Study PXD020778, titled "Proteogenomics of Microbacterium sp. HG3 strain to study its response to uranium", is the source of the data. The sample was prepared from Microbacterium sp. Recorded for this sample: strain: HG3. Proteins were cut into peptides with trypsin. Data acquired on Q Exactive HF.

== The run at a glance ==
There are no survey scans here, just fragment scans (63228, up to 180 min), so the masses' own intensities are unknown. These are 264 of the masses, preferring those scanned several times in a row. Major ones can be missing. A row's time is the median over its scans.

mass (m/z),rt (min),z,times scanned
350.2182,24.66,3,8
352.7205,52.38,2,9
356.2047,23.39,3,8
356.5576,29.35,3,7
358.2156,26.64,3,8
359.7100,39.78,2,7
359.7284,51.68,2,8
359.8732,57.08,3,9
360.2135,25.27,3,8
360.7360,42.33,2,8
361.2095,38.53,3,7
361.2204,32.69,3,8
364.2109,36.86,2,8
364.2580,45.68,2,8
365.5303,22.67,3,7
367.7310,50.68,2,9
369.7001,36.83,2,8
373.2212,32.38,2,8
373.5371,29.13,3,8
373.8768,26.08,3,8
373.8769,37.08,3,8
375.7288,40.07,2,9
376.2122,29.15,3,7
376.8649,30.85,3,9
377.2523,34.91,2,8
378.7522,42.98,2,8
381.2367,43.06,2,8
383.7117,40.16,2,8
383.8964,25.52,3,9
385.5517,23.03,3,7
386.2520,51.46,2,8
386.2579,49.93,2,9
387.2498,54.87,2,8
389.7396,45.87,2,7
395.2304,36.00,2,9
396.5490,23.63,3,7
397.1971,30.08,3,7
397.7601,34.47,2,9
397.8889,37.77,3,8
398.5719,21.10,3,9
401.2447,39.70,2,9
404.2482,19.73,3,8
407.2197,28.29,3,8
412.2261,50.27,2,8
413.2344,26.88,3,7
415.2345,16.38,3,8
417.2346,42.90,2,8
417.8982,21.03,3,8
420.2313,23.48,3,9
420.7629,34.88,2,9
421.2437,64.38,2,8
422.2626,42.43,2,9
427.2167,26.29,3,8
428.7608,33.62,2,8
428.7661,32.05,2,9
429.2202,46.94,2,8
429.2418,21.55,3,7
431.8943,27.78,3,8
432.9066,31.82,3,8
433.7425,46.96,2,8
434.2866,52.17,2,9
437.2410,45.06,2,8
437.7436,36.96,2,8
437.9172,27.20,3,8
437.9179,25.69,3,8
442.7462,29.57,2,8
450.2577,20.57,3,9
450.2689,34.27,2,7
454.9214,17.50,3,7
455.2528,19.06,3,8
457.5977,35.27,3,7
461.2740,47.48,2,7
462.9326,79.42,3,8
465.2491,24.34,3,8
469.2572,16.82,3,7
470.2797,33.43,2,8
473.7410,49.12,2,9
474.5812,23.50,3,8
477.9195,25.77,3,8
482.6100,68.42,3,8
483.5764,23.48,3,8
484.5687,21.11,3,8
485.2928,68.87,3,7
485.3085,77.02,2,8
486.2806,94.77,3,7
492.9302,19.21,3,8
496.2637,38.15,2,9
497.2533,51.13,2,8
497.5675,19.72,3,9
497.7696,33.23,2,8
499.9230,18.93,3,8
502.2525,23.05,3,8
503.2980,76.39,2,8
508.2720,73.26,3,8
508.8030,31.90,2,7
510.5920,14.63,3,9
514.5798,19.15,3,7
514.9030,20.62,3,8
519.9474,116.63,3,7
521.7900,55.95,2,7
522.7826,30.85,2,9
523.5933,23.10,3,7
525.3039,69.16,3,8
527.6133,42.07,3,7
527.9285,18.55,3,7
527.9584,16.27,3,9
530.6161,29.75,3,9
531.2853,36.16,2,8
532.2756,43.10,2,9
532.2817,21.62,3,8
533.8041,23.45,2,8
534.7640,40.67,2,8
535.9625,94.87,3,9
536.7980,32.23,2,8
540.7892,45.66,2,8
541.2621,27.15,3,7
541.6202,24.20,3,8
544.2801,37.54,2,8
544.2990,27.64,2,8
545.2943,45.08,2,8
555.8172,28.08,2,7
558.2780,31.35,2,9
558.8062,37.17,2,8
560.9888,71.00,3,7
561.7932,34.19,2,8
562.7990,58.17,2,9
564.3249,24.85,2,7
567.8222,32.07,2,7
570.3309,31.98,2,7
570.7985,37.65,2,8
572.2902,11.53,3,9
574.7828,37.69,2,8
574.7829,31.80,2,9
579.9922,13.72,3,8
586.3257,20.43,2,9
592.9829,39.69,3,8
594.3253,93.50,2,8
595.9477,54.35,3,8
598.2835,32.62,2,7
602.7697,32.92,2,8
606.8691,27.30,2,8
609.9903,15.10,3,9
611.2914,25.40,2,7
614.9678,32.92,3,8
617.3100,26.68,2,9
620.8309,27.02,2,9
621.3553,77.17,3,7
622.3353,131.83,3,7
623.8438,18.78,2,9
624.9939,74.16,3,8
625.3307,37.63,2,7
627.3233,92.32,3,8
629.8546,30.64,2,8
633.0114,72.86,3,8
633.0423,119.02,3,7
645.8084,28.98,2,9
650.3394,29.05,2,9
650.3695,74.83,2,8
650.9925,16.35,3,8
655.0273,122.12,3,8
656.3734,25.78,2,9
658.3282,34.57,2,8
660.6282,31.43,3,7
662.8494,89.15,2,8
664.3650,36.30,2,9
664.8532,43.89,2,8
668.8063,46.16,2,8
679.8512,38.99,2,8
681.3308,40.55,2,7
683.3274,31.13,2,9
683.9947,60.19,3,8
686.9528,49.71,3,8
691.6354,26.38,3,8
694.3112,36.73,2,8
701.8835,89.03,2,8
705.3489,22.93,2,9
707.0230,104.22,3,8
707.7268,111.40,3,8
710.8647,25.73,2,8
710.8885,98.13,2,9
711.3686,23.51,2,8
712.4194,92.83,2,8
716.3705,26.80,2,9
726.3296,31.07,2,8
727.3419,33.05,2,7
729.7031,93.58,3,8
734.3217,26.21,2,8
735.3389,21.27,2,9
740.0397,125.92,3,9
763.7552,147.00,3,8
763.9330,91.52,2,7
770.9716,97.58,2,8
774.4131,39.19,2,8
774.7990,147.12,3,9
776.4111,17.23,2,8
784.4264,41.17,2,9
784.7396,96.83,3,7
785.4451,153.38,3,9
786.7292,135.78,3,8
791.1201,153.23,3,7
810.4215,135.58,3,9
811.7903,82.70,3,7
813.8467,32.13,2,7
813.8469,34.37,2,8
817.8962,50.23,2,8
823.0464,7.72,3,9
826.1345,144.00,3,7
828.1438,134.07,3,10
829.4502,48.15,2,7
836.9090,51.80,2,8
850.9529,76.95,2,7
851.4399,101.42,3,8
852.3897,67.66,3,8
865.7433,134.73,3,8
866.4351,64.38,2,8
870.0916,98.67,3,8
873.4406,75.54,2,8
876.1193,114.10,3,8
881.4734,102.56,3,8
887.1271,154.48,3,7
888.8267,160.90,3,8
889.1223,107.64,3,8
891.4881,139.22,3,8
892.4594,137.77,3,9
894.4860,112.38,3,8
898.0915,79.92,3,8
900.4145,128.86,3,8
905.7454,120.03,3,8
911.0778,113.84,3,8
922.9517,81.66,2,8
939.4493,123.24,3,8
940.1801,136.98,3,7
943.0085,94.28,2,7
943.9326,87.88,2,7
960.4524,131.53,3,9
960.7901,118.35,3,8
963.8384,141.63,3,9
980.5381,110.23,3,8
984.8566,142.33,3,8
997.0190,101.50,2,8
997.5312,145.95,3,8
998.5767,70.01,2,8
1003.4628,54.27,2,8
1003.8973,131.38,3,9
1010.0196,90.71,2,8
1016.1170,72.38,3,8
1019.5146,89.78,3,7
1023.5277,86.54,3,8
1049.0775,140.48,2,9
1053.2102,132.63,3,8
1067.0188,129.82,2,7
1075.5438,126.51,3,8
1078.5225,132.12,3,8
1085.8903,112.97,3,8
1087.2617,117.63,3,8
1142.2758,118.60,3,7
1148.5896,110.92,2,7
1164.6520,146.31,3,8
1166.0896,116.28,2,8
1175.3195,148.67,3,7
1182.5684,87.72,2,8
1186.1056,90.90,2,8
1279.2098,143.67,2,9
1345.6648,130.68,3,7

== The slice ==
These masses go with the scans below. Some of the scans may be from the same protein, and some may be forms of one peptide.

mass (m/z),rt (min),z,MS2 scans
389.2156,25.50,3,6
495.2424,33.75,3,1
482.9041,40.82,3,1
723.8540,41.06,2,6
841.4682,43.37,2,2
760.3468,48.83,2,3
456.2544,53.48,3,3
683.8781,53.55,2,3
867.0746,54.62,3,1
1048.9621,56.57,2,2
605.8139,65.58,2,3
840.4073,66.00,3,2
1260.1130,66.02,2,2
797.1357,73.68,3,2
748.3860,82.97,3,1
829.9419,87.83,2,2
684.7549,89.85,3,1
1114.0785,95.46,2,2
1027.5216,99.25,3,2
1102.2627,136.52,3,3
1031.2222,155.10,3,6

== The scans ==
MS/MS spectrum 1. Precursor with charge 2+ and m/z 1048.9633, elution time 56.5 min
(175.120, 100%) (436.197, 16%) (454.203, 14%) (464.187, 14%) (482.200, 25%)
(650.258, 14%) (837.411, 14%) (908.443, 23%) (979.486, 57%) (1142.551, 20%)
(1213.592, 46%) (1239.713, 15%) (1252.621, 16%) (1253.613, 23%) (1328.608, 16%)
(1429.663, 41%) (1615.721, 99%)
Interpretation: ESAGHGETDAYAASEAFLDR, 0.90
Fragment ions: 175.12 y1+ | 1615.72 y15+ | 979.49 y9+ | 1213.59 y11+ | 1429.66 y13+ | 482.20 b5+ | 908.44 y8+ | 1142.55 y10+ | 1328.61 y12+ | 454.20 a5+ | 837.41 y7+ | 650.26 b7-H2O+ | 464.19 b5-H2O+

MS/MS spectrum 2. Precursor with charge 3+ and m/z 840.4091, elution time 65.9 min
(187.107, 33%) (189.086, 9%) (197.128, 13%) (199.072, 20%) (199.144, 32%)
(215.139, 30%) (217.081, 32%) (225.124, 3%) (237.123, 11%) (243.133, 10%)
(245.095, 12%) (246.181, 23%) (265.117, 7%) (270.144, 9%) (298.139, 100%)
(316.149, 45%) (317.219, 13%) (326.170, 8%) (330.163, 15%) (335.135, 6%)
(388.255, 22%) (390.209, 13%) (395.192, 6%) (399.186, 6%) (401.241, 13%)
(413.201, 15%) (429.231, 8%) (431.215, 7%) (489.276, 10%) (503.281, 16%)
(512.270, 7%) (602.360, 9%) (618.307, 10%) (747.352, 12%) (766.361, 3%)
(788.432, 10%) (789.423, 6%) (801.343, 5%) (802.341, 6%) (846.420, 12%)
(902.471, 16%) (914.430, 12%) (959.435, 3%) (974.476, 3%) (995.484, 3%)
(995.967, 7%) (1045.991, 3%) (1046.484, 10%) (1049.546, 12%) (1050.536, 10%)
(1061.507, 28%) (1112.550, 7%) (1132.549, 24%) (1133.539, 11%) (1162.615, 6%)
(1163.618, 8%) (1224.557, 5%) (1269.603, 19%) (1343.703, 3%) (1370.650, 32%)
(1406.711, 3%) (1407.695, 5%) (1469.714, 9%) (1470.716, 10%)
Interpretation: VSEITYGNWVTHASQVEDDAAVK, 0.99
Fragment ions: 298.14 b3-H2O+ | 316.15 b3+ | 187.11 b2+ | 1370.65 y13+ | 217.08 int. SE | 215.14 int. IT | 1061.51 y10+ | 1132.55 y11+ | 246.18 y2+ | 388.26 y4+ | 199.07 int. SE-H2O | 1269.60 y12+ | 503.28 y5+ | 330.16 int. SEI | 317.22 y3+ | 401.24 a4+ | 197.13 int. IT-H2O | 846.42 y8+ | 747.35 y7+ | 237.12 int. TY-CO | 1470.72 y14+ 13C | 618.31 y6+ | 243.13 int. EI | 1469.71 y14+ | 189.09 int. SE-CO | 429.23 b4+ | 265.12 int. TY | 431.22 int. SEIT | 512.27 b5-H2O+ | 335.14 int. YGN | 974.48 y9+ | 1045.99 y19++ | 225.12 int. EI-H2O
Probably co-isolated: VVIGEGEKDNAPM[+15.9949]LFNGEIVGTGR/3 at m/z 840.09, with 199.14 b2+ | 390.21 y4+ | 489.28 y5+ | 602.36 y6+ | 902.47 y9+ | 1112.55 b11+ | 1162.62 y11+ | 1406.71 y13+

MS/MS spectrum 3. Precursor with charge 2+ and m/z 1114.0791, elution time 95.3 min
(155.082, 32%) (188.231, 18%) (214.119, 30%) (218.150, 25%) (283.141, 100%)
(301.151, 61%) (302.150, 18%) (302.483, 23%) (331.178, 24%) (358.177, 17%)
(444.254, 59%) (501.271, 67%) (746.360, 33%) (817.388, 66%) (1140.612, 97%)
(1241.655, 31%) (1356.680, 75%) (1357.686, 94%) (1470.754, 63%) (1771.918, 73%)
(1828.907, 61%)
Interpretation: VNSVGPGFIDTPLLANMGPEAK, 0.90
Fragment ions: 283.14 b3-H2O+ | 1140.61 y11+ | 1357.69 y13+ 13C | 1356.68 y13+ | 501.27 y5+ | 817.39 y8+ | 301.15 b3+ | 746.36 y7+ | 155.08 int. GP | 1241.66 y12+ | 214.12 b2+ | 218.15 y2+ | 302.15 int. PGF

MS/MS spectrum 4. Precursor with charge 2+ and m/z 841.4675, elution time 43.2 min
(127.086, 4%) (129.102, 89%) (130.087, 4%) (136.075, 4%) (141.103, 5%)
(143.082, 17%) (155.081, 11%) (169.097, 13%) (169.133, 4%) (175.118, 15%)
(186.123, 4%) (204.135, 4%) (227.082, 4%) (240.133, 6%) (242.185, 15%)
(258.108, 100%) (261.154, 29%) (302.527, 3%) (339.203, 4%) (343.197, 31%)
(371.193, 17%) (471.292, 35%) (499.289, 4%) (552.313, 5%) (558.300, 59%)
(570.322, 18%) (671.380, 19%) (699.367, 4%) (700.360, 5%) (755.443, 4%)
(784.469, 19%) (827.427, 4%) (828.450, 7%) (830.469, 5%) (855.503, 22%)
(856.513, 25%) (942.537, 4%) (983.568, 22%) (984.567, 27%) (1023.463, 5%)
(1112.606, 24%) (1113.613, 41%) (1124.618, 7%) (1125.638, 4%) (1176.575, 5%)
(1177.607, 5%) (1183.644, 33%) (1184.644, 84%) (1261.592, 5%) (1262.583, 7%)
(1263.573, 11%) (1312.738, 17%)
Interpretation: AADLKAEQALLPASGAR, 0.99
Fragment ions: 258.11 b3+ | 558.30 y6+ | 471.29 a5+ | 1183.64 y12+ | 343.20 a4+ | 984.57 y10+ 13C | 856.51 y9+ 13C | 1112.61 y11+ | 855.50 y9+ | 983.57 y10+ | 671.38 y7+ | 784.47 y8+ | 570.32 b6+ | 371.19 b4+ | 143.08 b2+ | 175.12 y1+ | 242.19 int. LK | 169.10 int. PA | 552.31 b6-H2O+ | 141.10 int. PA-CO | 499.29 b5+ | 699.37 b7+ | 827.43 b8+

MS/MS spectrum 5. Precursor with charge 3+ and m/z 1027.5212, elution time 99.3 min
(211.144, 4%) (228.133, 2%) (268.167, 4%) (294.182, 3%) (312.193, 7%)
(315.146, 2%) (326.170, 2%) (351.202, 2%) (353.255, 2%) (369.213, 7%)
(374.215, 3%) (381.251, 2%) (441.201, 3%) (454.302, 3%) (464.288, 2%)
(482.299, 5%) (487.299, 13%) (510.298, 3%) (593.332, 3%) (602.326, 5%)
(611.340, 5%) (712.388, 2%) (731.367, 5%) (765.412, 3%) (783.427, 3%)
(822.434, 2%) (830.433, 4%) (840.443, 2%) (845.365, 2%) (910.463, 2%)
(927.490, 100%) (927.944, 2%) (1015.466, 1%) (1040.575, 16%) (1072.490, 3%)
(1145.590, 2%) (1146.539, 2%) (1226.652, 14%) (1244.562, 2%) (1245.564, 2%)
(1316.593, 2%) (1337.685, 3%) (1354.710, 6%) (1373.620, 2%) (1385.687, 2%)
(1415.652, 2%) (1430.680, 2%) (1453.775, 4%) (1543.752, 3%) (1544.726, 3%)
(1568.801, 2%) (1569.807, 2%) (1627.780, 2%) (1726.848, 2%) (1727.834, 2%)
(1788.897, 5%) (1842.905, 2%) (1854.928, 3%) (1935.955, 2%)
Interpretation: TPIGLETAGPAHFGYDVQWIPVEDIAQR, 0.99
Fragment ions: 927.49 y8+ | 1040.58 y9+ | 1226.65 y10+ | 487.30 y4+ | 312.19 b3+ | 369.21 b4+ | 1354.71 y11+ | 611.34 b6+ | 482.30 b5+ | 602.33 y5+ | 731.37 y6+ | 1788.90 y15+ | 1453.78 y12+ | 268.17 int. PIG | 830.43 y7+ | 211.14 int. PI | 454.30 a5+ | 1854.93 b18+ | 783.43 b8+ | 593.33 b6-H2O+ | 765.41 b8-H2O+ | 441.20 int. PVED | 374.22 y3+ | 294.18 b3-H2O+ | 1337.69 y11-NH3+ | 910.46 y8-NH3+ | 927.94 b18++ | 1569.81 y13+ 13C | 1935.96 y16+ | 381.25 int. PIGL | 1145.59 b12+ | 1568.80 y13+ | 1726.85 b17+ | 326.17 int. PVE | 1627.78 b16+ | 840.44 b9+ | 822.43 b9-H2O+ | 351.20 b4-H2O+ | 228.13 int. VQ | 464.29 b5-H2O+ | 315.15 int. QW | 712.39 b7+

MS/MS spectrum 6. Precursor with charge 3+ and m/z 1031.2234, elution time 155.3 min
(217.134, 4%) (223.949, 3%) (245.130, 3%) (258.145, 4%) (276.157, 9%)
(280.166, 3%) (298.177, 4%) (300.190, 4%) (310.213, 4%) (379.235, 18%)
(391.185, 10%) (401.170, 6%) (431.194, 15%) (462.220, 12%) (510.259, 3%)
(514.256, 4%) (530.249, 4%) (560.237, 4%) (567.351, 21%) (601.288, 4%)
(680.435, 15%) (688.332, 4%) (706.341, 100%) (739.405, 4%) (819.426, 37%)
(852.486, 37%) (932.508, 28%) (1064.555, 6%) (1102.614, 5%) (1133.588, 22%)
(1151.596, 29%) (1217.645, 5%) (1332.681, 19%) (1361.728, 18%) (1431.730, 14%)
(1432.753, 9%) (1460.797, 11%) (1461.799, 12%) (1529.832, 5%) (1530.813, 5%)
Interpretation: IPTVGVIGDPDSPLVSLVDDAVLLPFADEK, 0.98
Fragment ions: 706.34 y6+ | 852.49 b9+ | 819.43 y7+ | 1151.60 b12+ | 932.51 y8+ | 1133.59 b12-H2O+ | 567.35 b6+ | 1332.68 y12+ | 1361.73 b14+ | 680.44 b7+ | 431.19 int. PFAD | 1431.73 y13+ | 462.22 y4+ | 1461.80 b15+ 13C | 1460.80 b15+ | 391.19 y3+ | 1432.75 y28-NH3++ | 276.16 y2+ | 1064.56 b11+ | 401.17 int. VDDA | 1217.65 y11+ | 1102.61 y10+ | 1529.83 b16-H2O+ | 310.21 int. PLV | 300.19 int. LVS | 217.13 int. PF-CO | 298.18 int. PTV | 688.33 y6-H2O+ | 258.15 y2-H2O+ | 560.24 int. PFADE | 245.13 int. PF | 510.26 int. PDSPL | 280.17 int. PTV-H2O

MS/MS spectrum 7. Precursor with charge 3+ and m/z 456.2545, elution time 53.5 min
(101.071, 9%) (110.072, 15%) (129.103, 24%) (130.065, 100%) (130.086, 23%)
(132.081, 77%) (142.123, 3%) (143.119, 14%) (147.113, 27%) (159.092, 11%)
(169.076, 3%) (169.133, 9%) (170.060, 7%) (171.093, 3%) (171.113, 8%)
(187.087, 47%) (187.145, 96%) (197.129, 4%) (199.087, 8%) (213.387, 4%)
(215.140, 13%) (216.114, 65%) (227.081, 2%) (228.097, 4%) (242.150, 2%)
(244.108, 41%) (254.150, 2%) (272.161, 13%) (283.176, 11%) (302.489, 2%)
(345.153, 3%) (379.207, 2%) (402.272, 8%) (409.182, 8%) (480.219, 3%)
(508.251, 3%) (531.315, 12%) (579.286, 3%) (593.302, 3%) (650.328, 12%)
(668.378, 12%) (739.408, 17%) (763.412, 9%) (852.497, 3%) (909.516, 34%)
Interpretation: GWTIGLAHEAALK, 0.95
Fragment ions: 216.11 a2+ | 244.11 b2+ | 909.52 y9+ | 147.11 y1+ | 129.10 y1-H2O+ | 130.09 y1-NH3+ | 739.41 y7+ | 110.07 imm. H | 272.16 int. TIG | 531.32 y5+ | 668.38 y6+ | 159.09 imm. W | 402.27 y4+ | 409.18 int. AHEA | 345.15 b3+ | 852.50 y8+ | 254.15 int. TIG-H2O | 242.15 int. GLA | 379.21 int. GLAH

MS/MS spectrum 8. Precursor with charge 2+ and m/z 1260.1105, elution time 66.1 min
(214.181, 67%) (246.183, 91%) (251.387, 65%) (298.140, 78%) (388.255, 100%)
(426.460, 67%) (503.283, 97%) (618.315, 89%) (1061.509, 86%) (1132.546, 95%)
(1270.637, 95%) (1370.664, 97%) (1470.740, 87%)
Same neutral mass as scan 2, in a different charge state and at about the same time. Shared peaks include scan 2's y2+, y4+, y5+, y6+, y10+, y11+ and y13+.
Interpretation: VSEITYGNWVTHASQVEDDAAVK, 0.90
Fragment ions: 388.26 y4+ | 1370.66 y13+ | 503.28 y5+ | 1132.55 y11+ | 246.18 y2+ | 618.32 y6+ | 1061.51 y10+ | 298.14 b3-H2O+

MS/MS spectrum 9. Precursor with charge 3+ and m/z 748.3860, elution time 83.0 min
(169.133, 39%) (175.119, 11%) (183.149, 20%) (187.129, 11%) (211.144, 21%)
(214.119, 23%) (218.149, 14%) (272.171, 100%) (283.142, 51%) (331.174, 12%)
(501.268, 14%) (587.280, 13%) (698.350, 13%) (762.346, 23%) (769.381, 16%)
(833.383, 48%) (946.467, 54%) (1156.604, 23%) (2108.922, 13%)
Relative to scan 3, this peptide measures about 15.99 Da heavier. Shared peaks include scan 3's b2+, y2+ and y5+. Shifted by that mass: scan 3's y7+ to 762.35, y8+ to 833.38, y11+ to 1156.60.
Interpretation: VNSVGPGFIDTPLLANM[+15.9949]GPEAK, 0.90
Fragment ions: 946.47 y9+ | 283.14 b3-H2O+ | 833.38 y8+ | 1156.60 y11+ | 214.12 b2+ | 762.35 y7+ | 211.14 int. PL | 183.15 int. PL-CO | 769.38 y8-CH4SO+ | 501.27 y5+ | 218.15 y2+ | 698.35 y7-CH4SO+

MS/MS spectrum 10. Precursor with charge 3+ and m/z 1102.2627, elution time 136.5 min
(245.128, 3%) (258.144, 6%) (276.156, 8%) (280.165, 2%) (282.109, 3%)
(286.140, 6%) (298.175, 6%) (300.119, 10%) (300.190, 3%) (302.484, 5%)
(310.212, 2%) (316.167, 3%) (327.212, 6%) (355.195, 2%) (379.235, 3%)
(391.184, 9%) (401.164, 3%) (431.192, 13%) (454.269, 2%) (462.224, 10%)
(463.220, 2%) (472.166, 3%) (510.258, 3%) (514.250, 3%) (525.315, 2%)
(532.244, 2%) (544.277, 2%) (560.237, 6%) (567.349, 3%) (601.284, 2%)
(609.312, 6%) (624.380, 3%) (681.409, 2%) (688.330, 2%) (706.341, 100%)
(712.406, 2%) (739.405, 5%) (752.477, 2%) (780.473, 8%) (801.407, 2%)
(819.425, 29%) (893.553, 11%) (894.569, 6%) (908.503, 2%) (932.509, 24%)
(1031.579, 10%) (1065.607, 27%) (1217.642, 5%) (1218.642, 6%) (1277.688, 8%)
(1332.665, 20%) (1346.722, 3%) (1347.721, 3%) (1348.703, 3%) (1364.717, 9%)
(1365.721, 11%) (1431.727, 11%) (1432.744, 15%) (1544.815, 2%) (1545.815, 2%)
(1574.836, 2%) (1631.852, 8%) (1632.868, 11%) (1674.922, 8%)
Relative to scan 6, the neutral mass is about 213.12 Da heavier. Recurring here: that scan's y3+, y4+, y6+, y7+, y8+, y11+, y12+ and y13+. Moved by the same mass: scan 6's b6+ to 780.47 (b8+ here), b7+ to 893.55 (b9+ here), b9+ to 1065.61 (b11+ here), b11+ to 1277.69 (b13+ here), b12+ to 1364.72 (b14+ here).
Interpretation: GRIPTVGVIGDPDSPLVSLVDDAVLLPFADEK, 0.99
Fragment ions: 706.34 y6+ | 819.43 y7+ | 1065.61 b11+ | 932.51 y8+ | 1332.67 y12+ | 1432.74 y28-NH3++ | 431.19 int. PFAD | 1431.73 y13+ | 1365.72 b14+ 13C | 893.55 b9+ | 1632.87 y15+ 13C | 462.22 y4+ | 300.12 int. PDS | 1031.58 y9+ | 391.18 y3+ | 1364.72 b14+ | 1277.69 b13+ | 1631.85 y15+ | 276.16 y2+ | 780.47 b8+ | 286.14 int. IGD | 560.24 int. PFADE | 327.21 b3+ | 1218.64 y11+ 13C | 258.14 y2-H2O+ | 298.18 int. PTV | 1217.64 y11+ | 316.17 int. PFA | 567.35 int. PTVGVI | 1347.72 b14-H2O+ 13C | 401.16 int. VDDA | 282.11 int. PDS-H2O | 1346.72 b14-H2O+ | 624.38 b6+ | 245.13 int. PF | 300.19 int. LVS | 510.26 int. PDSPL | 801.41 y7-H2O+ | 525.32 b5+ | 1545.82 y14+ 13C | 688.33 y6-H2O+ | 1574.84 b16+ | 280.17 int. PTV-H2O | 1544.82 y14+ | 454.27 int. PTVGV | 310.21 int. PLV | 752.48 a8+ | 681.41 b7+ | 355.20 int. PTVG

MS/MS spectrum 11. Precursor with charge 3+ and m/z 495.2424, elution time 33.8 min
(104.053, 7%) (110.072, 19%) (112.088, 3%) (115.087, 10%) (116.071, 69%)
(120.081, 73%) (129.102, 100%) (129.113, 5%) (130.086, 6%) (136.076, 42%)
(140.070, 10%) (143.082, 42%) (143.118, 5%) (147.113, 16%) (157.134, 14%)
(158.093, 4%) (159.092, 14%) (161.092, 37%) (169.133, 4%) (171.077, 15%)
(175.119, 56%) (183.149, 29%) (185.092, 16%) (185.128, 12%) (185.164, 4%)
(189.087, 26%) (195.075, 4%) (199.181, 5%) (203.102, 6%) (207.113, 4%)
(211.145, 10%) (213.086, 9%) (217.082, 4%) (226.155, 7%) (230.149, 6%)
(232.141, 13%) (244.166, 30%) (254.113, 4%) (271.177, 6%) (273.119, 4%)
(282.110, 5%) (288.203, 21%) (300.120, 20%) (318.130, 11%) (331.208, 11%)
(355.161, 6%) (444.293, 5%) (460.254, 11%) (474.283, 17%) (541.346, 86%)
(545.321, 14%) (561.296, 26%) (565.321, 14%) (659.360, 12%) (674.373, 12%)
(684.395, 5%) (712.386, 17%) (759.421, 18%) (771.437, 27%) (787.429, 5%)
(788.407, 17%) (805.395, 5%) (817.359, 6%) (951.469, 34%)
Interpretation: STDTKYENAWIR, 0.99
Fragment ions: 175.12 y1+ | 136.08 imm. Y | 161.09 a2+ | 951.47 y7+ | 189.09 b2+ | 288.20 y2+ | 300.12 int. TDT-H2O | 474.28 y3+ | 788.41 y6+ | 171.08 b2-H2O+ | 545.32 y4+ | 159.09 imm. W | 659.36 y5+ | 318.13 int. TDT | 271.18 y2-NH3+ | 129.11 imm. R | 158.09 y1-NH3+ | 112.09 imm. R-NH3

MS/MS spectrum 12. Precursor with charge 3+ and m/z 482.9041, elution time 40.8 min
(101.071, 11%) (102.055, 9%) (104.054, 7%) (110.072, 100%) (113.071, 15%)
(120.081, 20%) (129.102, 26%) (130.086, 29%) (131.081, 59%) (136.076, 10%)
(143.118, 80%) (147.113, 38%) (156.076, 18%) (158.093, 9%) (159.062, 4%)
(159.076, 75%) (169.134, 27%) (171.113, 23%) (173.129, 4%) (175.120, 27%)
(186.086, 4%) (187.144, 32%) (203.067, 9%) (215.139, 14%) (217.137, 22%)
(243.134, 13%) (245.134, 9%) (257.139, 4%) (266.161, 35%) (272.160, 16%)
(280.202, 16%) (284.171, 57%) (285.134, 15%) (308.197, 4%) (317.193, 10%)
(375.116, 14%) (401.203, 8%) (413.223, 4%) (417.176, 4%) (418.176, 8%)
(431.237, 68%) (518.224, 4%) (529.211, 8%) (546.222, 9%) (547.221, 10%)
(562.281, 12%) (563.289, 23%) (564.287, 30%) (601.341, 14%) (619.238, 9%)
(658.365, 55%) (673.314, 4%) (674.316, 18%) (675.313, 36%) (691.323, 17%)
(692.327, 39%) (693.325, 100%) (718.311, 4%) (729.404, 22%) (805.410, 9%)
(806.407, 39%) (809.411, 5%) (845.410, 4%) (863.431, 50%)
Interpretation: LMSDGDVAGGINAAR, 0.99
Fragment ions: 431.24 y4+ | 658.37 y7+ | 175.12 y1+ | 217.14 a2+ | 729.40 y8+ | 601.34 y6+ | 317.19 y3+ | 245.13 b2+ | 619.24 b6+ | 158.09 y1-NH3+ | 104.05 imm. M | 718.31 b7+

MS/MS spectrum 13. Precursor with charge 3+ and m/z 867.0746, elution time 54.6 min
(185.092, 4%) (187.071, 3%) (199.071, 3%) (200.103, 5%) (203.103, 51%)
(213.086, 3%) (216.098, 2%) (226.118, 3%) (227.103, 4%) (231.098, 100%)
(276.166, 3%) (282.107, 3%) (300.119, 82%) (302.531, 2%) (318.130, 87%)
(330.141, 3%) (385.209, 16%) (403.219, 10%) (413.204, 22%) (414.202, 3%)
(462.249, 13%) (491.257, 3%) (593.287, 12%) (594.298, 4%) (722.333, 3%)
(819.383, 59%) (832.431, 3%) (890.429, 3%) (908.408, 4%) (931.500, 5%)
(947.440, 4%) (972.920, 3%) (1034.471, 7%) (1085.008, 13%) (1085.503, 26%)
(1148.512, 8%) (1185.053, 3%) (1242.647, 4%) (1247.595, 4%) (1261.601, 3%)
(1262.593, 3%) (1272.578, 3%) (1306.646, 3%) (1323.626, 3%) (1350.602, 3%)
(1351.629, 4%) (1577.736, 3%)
Interpretation: TESLPGAHMREELNSQPEMWTR, 0.99
Fragment ions: 231.10 b2+ | 318.13 b3+ | 300.12 b3-H2O+ | 819.38 y6+ | 203.10 a2+ | 1085.50 y18++ 13C | 413.20 b4-H2O+ | 1085.01 y18++ | 462.25 y3+ | 593.29 y4+ | 1148.51 y9+ | 1034.47 y8+ | 947.44 y7+ | 227.10 int. PE | 722.33 y5+ | 1261.60 y10+ | 1185.05 y20++ | 276.17 y2+ | 213.09 b2-H2O+ | 226.12 int. QP
Probably co-isolated: SGANVDM[+15.9949]IVQNVSATGR/2 at m/z 867.92, with 216.10 b3+ | 330.14 b4+ | 491.26 y5+ | 832.43 y8+ | 931.50 y9+ | 1306.65 y12+

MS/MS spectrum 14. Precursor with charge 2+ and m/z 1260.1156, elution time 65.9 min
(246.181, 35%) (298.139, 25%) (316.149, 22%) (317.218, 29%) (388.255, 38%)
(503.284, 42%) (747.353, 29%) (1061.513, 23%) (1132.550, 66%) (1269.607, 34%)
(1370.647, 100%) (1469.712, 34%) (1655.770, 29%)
The same precursor as scan 8 and at about the same time. Recurring here: that scan's y2+, y4+, y5+, y10+, y11+ and y13+.
Interpretation: VSEITYGNWVTHASQVEDDAAVK, 0.90
Fragment ions: 1370.65 y13+ | 1132.55 y11+ | 503.28 y5+ | 388.26 y4+ | 246.18 y2+ | 1269.61 y12+ | 1469.71 y14+ | 317.22 y3+ | 747.35 y7+ | 298.14 b3-H2O+ | 1061.51 y10+ | 316.15 b3+

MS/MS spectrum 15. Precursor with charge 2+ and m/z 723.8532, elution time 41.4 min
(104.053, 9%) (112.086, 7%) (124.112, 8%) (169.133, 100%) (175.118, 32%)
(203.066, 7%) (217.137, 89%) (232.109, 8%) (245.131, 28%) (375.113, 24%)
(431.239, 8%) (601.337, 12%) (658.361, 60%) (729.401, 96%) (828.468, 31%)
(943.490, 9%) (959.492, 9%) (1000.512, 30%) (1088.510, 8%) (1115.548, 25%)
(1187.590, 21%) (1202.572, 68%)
Same neutral mass as scan 12, in a different charge state. Shared peaks include scan 12's b2+, y1+, y4+, y6+, y7+ and y8+.
Interpretation: LMSDGDVAGGINAAR, 0.99
Fragment ions: 729.40 y8+ | 217.14 a2+ | 1202.57 y13+ | 658.36 y7+ | 175.12 y1+ | 828.47 y9+ | 1000.51 y11+ | 245.13 b2+ | 1115.55 y12+ | 375.11 int. SDGD | 601.34 y6+ | 104.05 imm. M | 943.49 y10+ | 431.24 y4+ | 203.07 int. SD | 112.09 imm. R-NH3

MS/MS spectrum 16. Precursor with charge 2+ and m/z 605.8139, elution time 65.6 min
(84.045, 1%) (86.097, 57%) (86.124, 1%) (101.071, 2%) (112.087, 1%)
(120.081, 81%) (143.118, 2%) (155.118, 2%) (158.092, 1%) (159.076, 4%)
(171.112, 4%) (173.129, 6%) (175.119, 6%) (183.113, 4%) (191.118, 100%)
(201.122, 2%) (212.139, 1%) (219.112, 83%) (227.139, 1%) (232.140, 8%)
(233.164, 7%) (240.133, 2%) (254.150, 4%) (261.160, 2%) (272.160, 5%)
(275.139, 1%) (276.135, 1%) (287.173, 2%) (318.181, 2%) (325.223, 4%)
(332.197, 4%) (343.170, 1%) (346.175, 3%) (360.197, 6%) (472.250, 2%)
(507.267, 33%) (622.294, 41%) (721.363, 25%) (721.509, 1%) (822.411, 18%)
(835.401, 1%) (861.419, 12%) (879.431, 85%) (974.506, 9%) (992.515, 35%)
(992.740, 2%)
Interpretation: AFLGTVDFQGR, 0.99
Fragment ions: 191.12 a2+ | 879.43 y8+ | 219.11 b2+ | 120.08 imm. F | 86.10 imm. L/I | 622.29 y5+ | 992.52 y9+ | 507.27 y4+ | 721.36 y6+ | 822.41 y7+ | 861.42 y8-H2O+ | 974.51 y9-H2O+ | 232.14 y2+ | 233.16 int. FL-CO | 360.20 y3+ | 173.13 int. TV-CO | 175.12 y1+ | 272.16 int. LGT | 332.20 b3+ | 254.15 int. LGT-H2O | 183.11 int. TV-H2O | 171.11 int. LG | 159.08 int. GT | 261.16 int. FL | 201.12 int. TV | 318.18 int. FLG | 143.12 int. LG-CO | 472.25 b5-H2O+ | 101.07 imm. Q | 84.05 imm. Q-NH3 | 276.14 int. FQ | 158.09 y1-NH3+ | 343.17 y3-NH3+ | 112.09 imm. R-NH3

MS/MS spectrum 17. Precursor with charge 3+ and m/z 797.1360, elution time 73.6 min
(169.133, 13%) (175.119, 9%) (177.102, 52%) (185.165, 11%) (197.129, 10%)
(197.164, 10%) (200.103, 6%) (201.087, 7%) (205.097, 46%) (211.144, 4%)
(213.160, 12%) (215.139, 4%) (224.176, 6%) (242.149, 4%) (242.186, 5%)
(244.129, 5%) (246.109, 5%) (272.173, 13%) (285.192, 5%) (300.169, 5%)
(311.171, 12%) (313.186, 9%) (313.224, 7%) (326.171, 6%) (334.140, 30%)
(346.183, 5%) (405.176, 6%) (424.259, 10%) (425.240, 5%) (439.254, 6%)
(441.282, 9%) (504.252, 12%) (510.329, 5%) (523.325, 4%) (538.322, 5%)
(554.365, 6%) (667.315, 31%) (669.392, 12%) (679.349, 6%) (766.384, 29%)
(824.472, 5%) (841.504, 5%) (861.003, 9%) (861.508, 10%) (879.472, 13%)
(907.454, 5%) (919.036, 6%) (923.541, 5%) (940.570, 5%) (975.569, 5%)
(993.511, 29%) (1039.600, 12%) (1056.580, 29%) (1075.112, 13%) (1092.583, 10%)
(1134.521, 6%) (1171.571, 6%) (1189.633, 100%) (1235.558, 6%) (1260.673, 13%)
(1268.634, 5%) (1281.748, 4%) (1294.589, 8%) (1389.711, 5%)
Interpretation: KLAGALDKPVDEIVVSVLNRPR, 0.90
Fragment ions: 272.17 y2+ | 669.39 b7+ | 861.51 y15++ 13C | 424.26 b5-NH3+ | 441.28 b5+ | 175.12 y1+ | 861.00 y15++ | 313.22 b3+ | 224.18 b2-H2O+ | 554.37 b6+ | 242.19 b2+ | 841.50 y7+ | 940.57 y8+ | 923.54 y8-NH3+ | 824.47 y7-NH3+
Probably co-isolated: GFEAPVNLVYSAGNR/2 at m/z 797.41, with 205.10 b2+ | 334.14 b3+ | 346.18 y3+ | 405.18 b4+ | 504.25 y5+ | 667.32 y6+ | 766.38 y7+ | 879.47 y8+ | 993.51 y9+ | 1092.58 y10+ | 1189.63 y11+ | 1260.67 y12+ | 1389.71 y13+

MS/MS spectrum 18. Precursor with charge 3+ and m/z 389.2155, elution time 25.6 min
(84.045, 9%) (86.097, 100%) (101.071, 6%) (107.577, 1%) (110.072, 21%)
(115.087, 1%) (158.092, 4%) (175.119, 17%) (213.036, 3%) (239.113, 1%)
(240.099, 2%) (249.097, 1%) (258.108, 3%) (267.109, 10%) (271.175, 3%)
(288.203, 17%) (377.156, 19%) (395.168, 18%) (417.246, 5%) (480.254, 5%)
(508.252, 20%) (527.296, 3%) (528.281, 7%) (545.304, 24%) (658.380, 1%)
Interpretation: HEQLIQEIR, 0.99
Fragment ions: 86.10 imm. L/I | 545.30 y4+ | 110.07 imm. H | 508.25 b4+ | 377.16 b3-H2O+ | 395.17 b3+ | 288.20 y2+ | 175.12 y1+ | 267.11 b2+ | 84.05 imm. E-H2O | 528.28 y4-NH3+ | 101.07 imm. Q | 417.25 y3+ | 480.25 a4+ | 158.09 y1-NH3+ | 271.18 y2-NH3+ | 527.30 y4-H2O+ | 258.11 int. EQ | 240.10 int. EQ-H2O | 239.11 a2+ | 249.10 b2-H2O+

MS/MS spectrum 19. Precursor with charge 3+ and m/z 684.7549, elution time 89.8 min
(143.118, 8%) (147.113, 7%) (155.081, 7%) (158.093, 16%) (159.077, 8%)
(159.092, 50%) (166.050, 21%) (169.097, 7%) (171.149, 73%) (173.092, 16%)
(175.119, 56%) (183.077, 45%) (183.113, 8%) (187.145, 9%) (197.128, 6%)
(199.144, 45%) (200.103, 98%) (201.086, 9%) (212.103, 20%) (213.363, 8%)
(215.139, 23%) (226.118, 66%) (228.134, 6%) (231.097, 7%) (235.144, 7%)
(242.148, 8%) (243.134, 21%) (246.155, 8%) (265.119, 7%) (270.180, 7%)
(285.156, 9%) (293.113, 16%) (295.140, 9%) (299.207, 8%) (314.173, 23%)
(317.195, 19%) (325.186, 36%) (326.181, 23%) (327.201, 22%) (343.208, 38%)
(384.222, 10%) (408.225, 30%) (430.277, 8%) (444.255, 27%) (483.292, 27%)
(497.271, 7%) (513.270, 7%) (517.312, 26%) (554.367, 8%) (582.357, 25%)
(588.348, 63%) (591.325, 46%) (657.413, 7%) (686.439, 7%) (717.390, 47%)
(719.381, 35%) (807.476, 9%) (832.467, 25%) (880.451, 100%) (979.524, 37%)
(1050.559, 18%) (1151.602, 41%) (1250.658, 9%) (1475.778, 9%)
Interpretation: unknown

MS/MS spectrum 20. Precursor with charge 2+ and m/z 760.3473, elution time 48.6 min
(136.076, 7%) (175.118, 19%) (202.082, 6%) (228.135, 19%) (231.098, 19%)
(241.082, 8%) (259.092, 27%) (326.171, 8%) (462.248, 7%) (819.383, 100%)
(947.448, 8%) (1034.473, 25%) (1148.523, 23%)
Compared with scan 13, this peptide measures about 1079.52 Da lighter. Shared peaks include that scan's y3+, y6+, y7+, y8+ and y9+.
Interpretation: EELNSQPEMWTR, 0.99
Fragment ions: 819.38 y6+ | 259.09 b2+ | 1034.47 y8+ | 1148.52 y9+ | 228.14 int. LN | 231.10 a2+ | 175.12 y1+ | 241.08 b2-H2O+ | 947.45 y7+ | 462.25 y3+ | 202.08 int. NS

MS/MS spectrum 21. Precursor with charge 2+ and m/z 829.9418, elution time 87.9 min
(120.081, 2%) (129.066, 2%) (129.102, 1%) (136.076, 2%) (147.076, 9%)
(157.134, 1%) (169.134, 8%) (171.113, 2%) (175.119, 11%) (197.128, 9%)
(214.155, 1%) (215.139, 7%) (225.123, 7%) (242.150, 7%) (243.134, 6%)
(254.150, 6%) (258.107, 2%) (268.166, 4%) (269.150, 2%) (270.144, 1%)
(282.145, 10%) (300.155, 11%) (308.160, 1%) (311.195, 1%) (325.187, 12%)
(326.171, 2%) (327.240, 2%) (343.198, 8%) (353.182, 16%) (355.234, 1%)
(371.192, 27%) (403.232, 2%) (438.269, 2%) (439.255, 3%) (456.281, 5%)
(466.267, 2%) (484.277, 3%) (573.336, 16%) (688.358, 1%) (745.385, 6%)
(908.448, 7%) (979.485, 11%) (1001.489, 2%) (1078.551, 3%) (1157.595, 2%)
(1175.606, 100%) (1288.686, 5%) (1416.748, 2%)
Interpretation: ELGAIPVAYGDGLLDR, 0.85; ELGALPVAYGDGLLDR, 0.10
Fragment ions under the best match: 1175.61 y11+ | 371.19 b4+ | 573.34 y5+ | 353.18 b4-H2O+ | 300.16 b3+ | 979.49 y9+ | 175.12 y1+ | 282.15 b3-H2O+ | 197.13 int. PV | 169.13 int. PV-CO | 343.20 a4+ | 225.12 b2-H2O+ | 242.15 int. LGA | 215.14 a2+ | 908.45 y8+ | 243.13 b2+ | 745.39 y7+ | 456.28 a5+ | 1288.69 y12+ | 268.17 int. PVA | 1078.55 y10+ | 484.28 b5+ | 1157.60 y11-H2O+ | 403.23 y3+ | 1416.75 y14+ | 466.27 b5-H2O+ | 136.08 imm. Y | 129.07 int. GA | 171.11 int. LG | 355.23 int. LGAI | 688.36 y6+

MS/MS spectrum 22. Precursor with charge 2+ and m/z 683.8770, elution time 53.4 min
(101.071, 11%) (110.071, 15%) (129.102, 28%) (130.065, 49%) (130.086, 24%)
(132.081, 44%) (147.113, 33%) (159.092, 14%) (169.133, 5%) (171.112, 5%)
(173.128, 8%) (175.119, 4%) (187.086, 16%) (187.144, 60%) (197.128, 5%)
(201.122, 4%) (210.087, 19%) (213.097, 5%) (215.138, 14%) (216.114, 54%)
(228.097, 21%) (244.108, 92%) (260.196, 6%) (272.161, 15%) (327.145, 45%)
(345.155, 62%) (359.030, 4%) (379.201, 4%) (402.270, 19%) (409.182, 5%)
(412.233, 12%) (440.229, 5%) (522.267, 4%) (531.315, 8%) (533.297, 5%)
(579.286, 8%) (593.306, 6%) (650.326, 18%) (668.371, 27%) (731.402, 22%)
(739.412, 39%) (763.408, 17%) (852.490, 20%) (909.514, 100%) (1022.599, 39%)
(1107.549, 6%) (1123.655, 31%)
The same neutral mass as scan 7, in a different charge state and at about the same time. Shared peaks include that scan's b3+, y1+, y4+, y5+, y6+, y7+, y8+ and y9+.
Interpretation: GWTIGLAHEAALK, 0.99
Fragment ions: 909.51 y9+ | 244.11 b2+ | 345.16 b3+ | 187.14 int. TI-CO | 216.11 a2+ | 327.15 b3-H2O+ | 1022.60 y10+ | 739.41 y7+ | 147.11 y1+ | 1123.66 y11+ | 129.10 y1-H2O+ | 668.37 y6+ | 130.09 y1-NH3+ | 852.49 y8+ | 402.27 y4+ | 272.16 int. TIG | 110.07 imm. H | 215.14 int. TI | 159.09 imm. W | 531.32 y5+ | 260.20 y2+ | 1107.55 b11+ | 440.23 b4-H2O+ | 197.13 int. TI-H2O | 409.18 int. AHEA | 171.11 int. IG

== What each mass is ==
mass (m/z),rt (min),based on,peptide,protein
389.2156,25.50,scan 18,HEQLIQEIR,glpX
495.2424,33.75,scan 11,STDTKYENAWIR,-
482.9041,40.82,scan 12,LMSDGDVAGGINAAR,glpX
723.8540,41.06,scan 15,LMSDGDVAGGINAAR,glpX
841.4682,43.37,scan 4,AADLKAEQALLPASGAR,SIS domain-containing protein (A0A4Y4B3V6)
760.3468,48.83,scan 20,EELNSQPEMWTR,SIS domain-containing protein (A0A4Y4B3V6)
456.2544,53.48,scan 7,GWTIGLAHEAALK,SIS domain-containing protein (A0A4Y4B3V6)
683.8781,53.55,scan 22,GWTIGLAHEAALK,SIS domain-containing protein (A0A4Y4B3V6)
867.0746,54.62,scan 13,TESLPGAHMREELNSQPEMWTR,SIS domain-containing protein (A0A4Y4B3V6)
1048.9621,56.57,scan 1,ESAGHGETDAYAASEAFLDR,SIS domain-containing protein (A0A4Y4B3V6)
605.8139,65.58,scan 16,AFLGTVDFQGR,glpX
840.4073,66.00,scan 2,VSEITYGNWVTHASQVEDDAAVK,-
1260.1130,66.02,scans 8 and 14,VSEITYGNWVTHASQVEDDAAVK,-
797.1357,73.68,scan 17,KLAGALDKPVDEIVVSVLNRPR,glpX
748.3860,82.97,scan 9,VNSVGPGFIDTPLLANM[+15.9949]GPEAK,-
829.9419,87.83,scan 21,ELGAIPVAYGDGLLDR,NADP-dependent oxidoreductase (A0AAD3ZZ67)
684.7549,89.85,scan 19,unlabelled,-
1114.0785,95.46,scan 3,VNSVGPGFIDTPLLANMGPEAK,-
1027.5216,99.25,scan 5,TPIGLETAGPAHFGYDVQWIPVEDIAQR,-
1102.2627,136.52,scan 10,GRIPTVGVIGDPDSPLVSLVDDAVLLPFADEK,a variant or close relative of SIS domain-containing protein (A0A4Y4B3V6)
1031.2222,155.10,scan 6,IPTVGVIGDPDSPLVSLVDDAVLLPFADEK,a variant or close relative of SIS domain-containing protein (A0A4Y4B3V6)

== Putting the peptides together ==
- Scans 1, 4, 6, 7, 10, 13, 20 and 22: 7 peptides of SIS domain-containing protein (MLI01_00550, A0A4Y4B3V6, Microbacterium maritypicum) or of its close relatives.
- Scans 12, 15, 16, 17 and 18: 4 peptides of Class II fructose-bisphosphatase (glpX, A0ACD4B3B9, Microbacterium maritypicum). These scans cover residues 54-64, 158-188 and 196-210 of its 328 residues.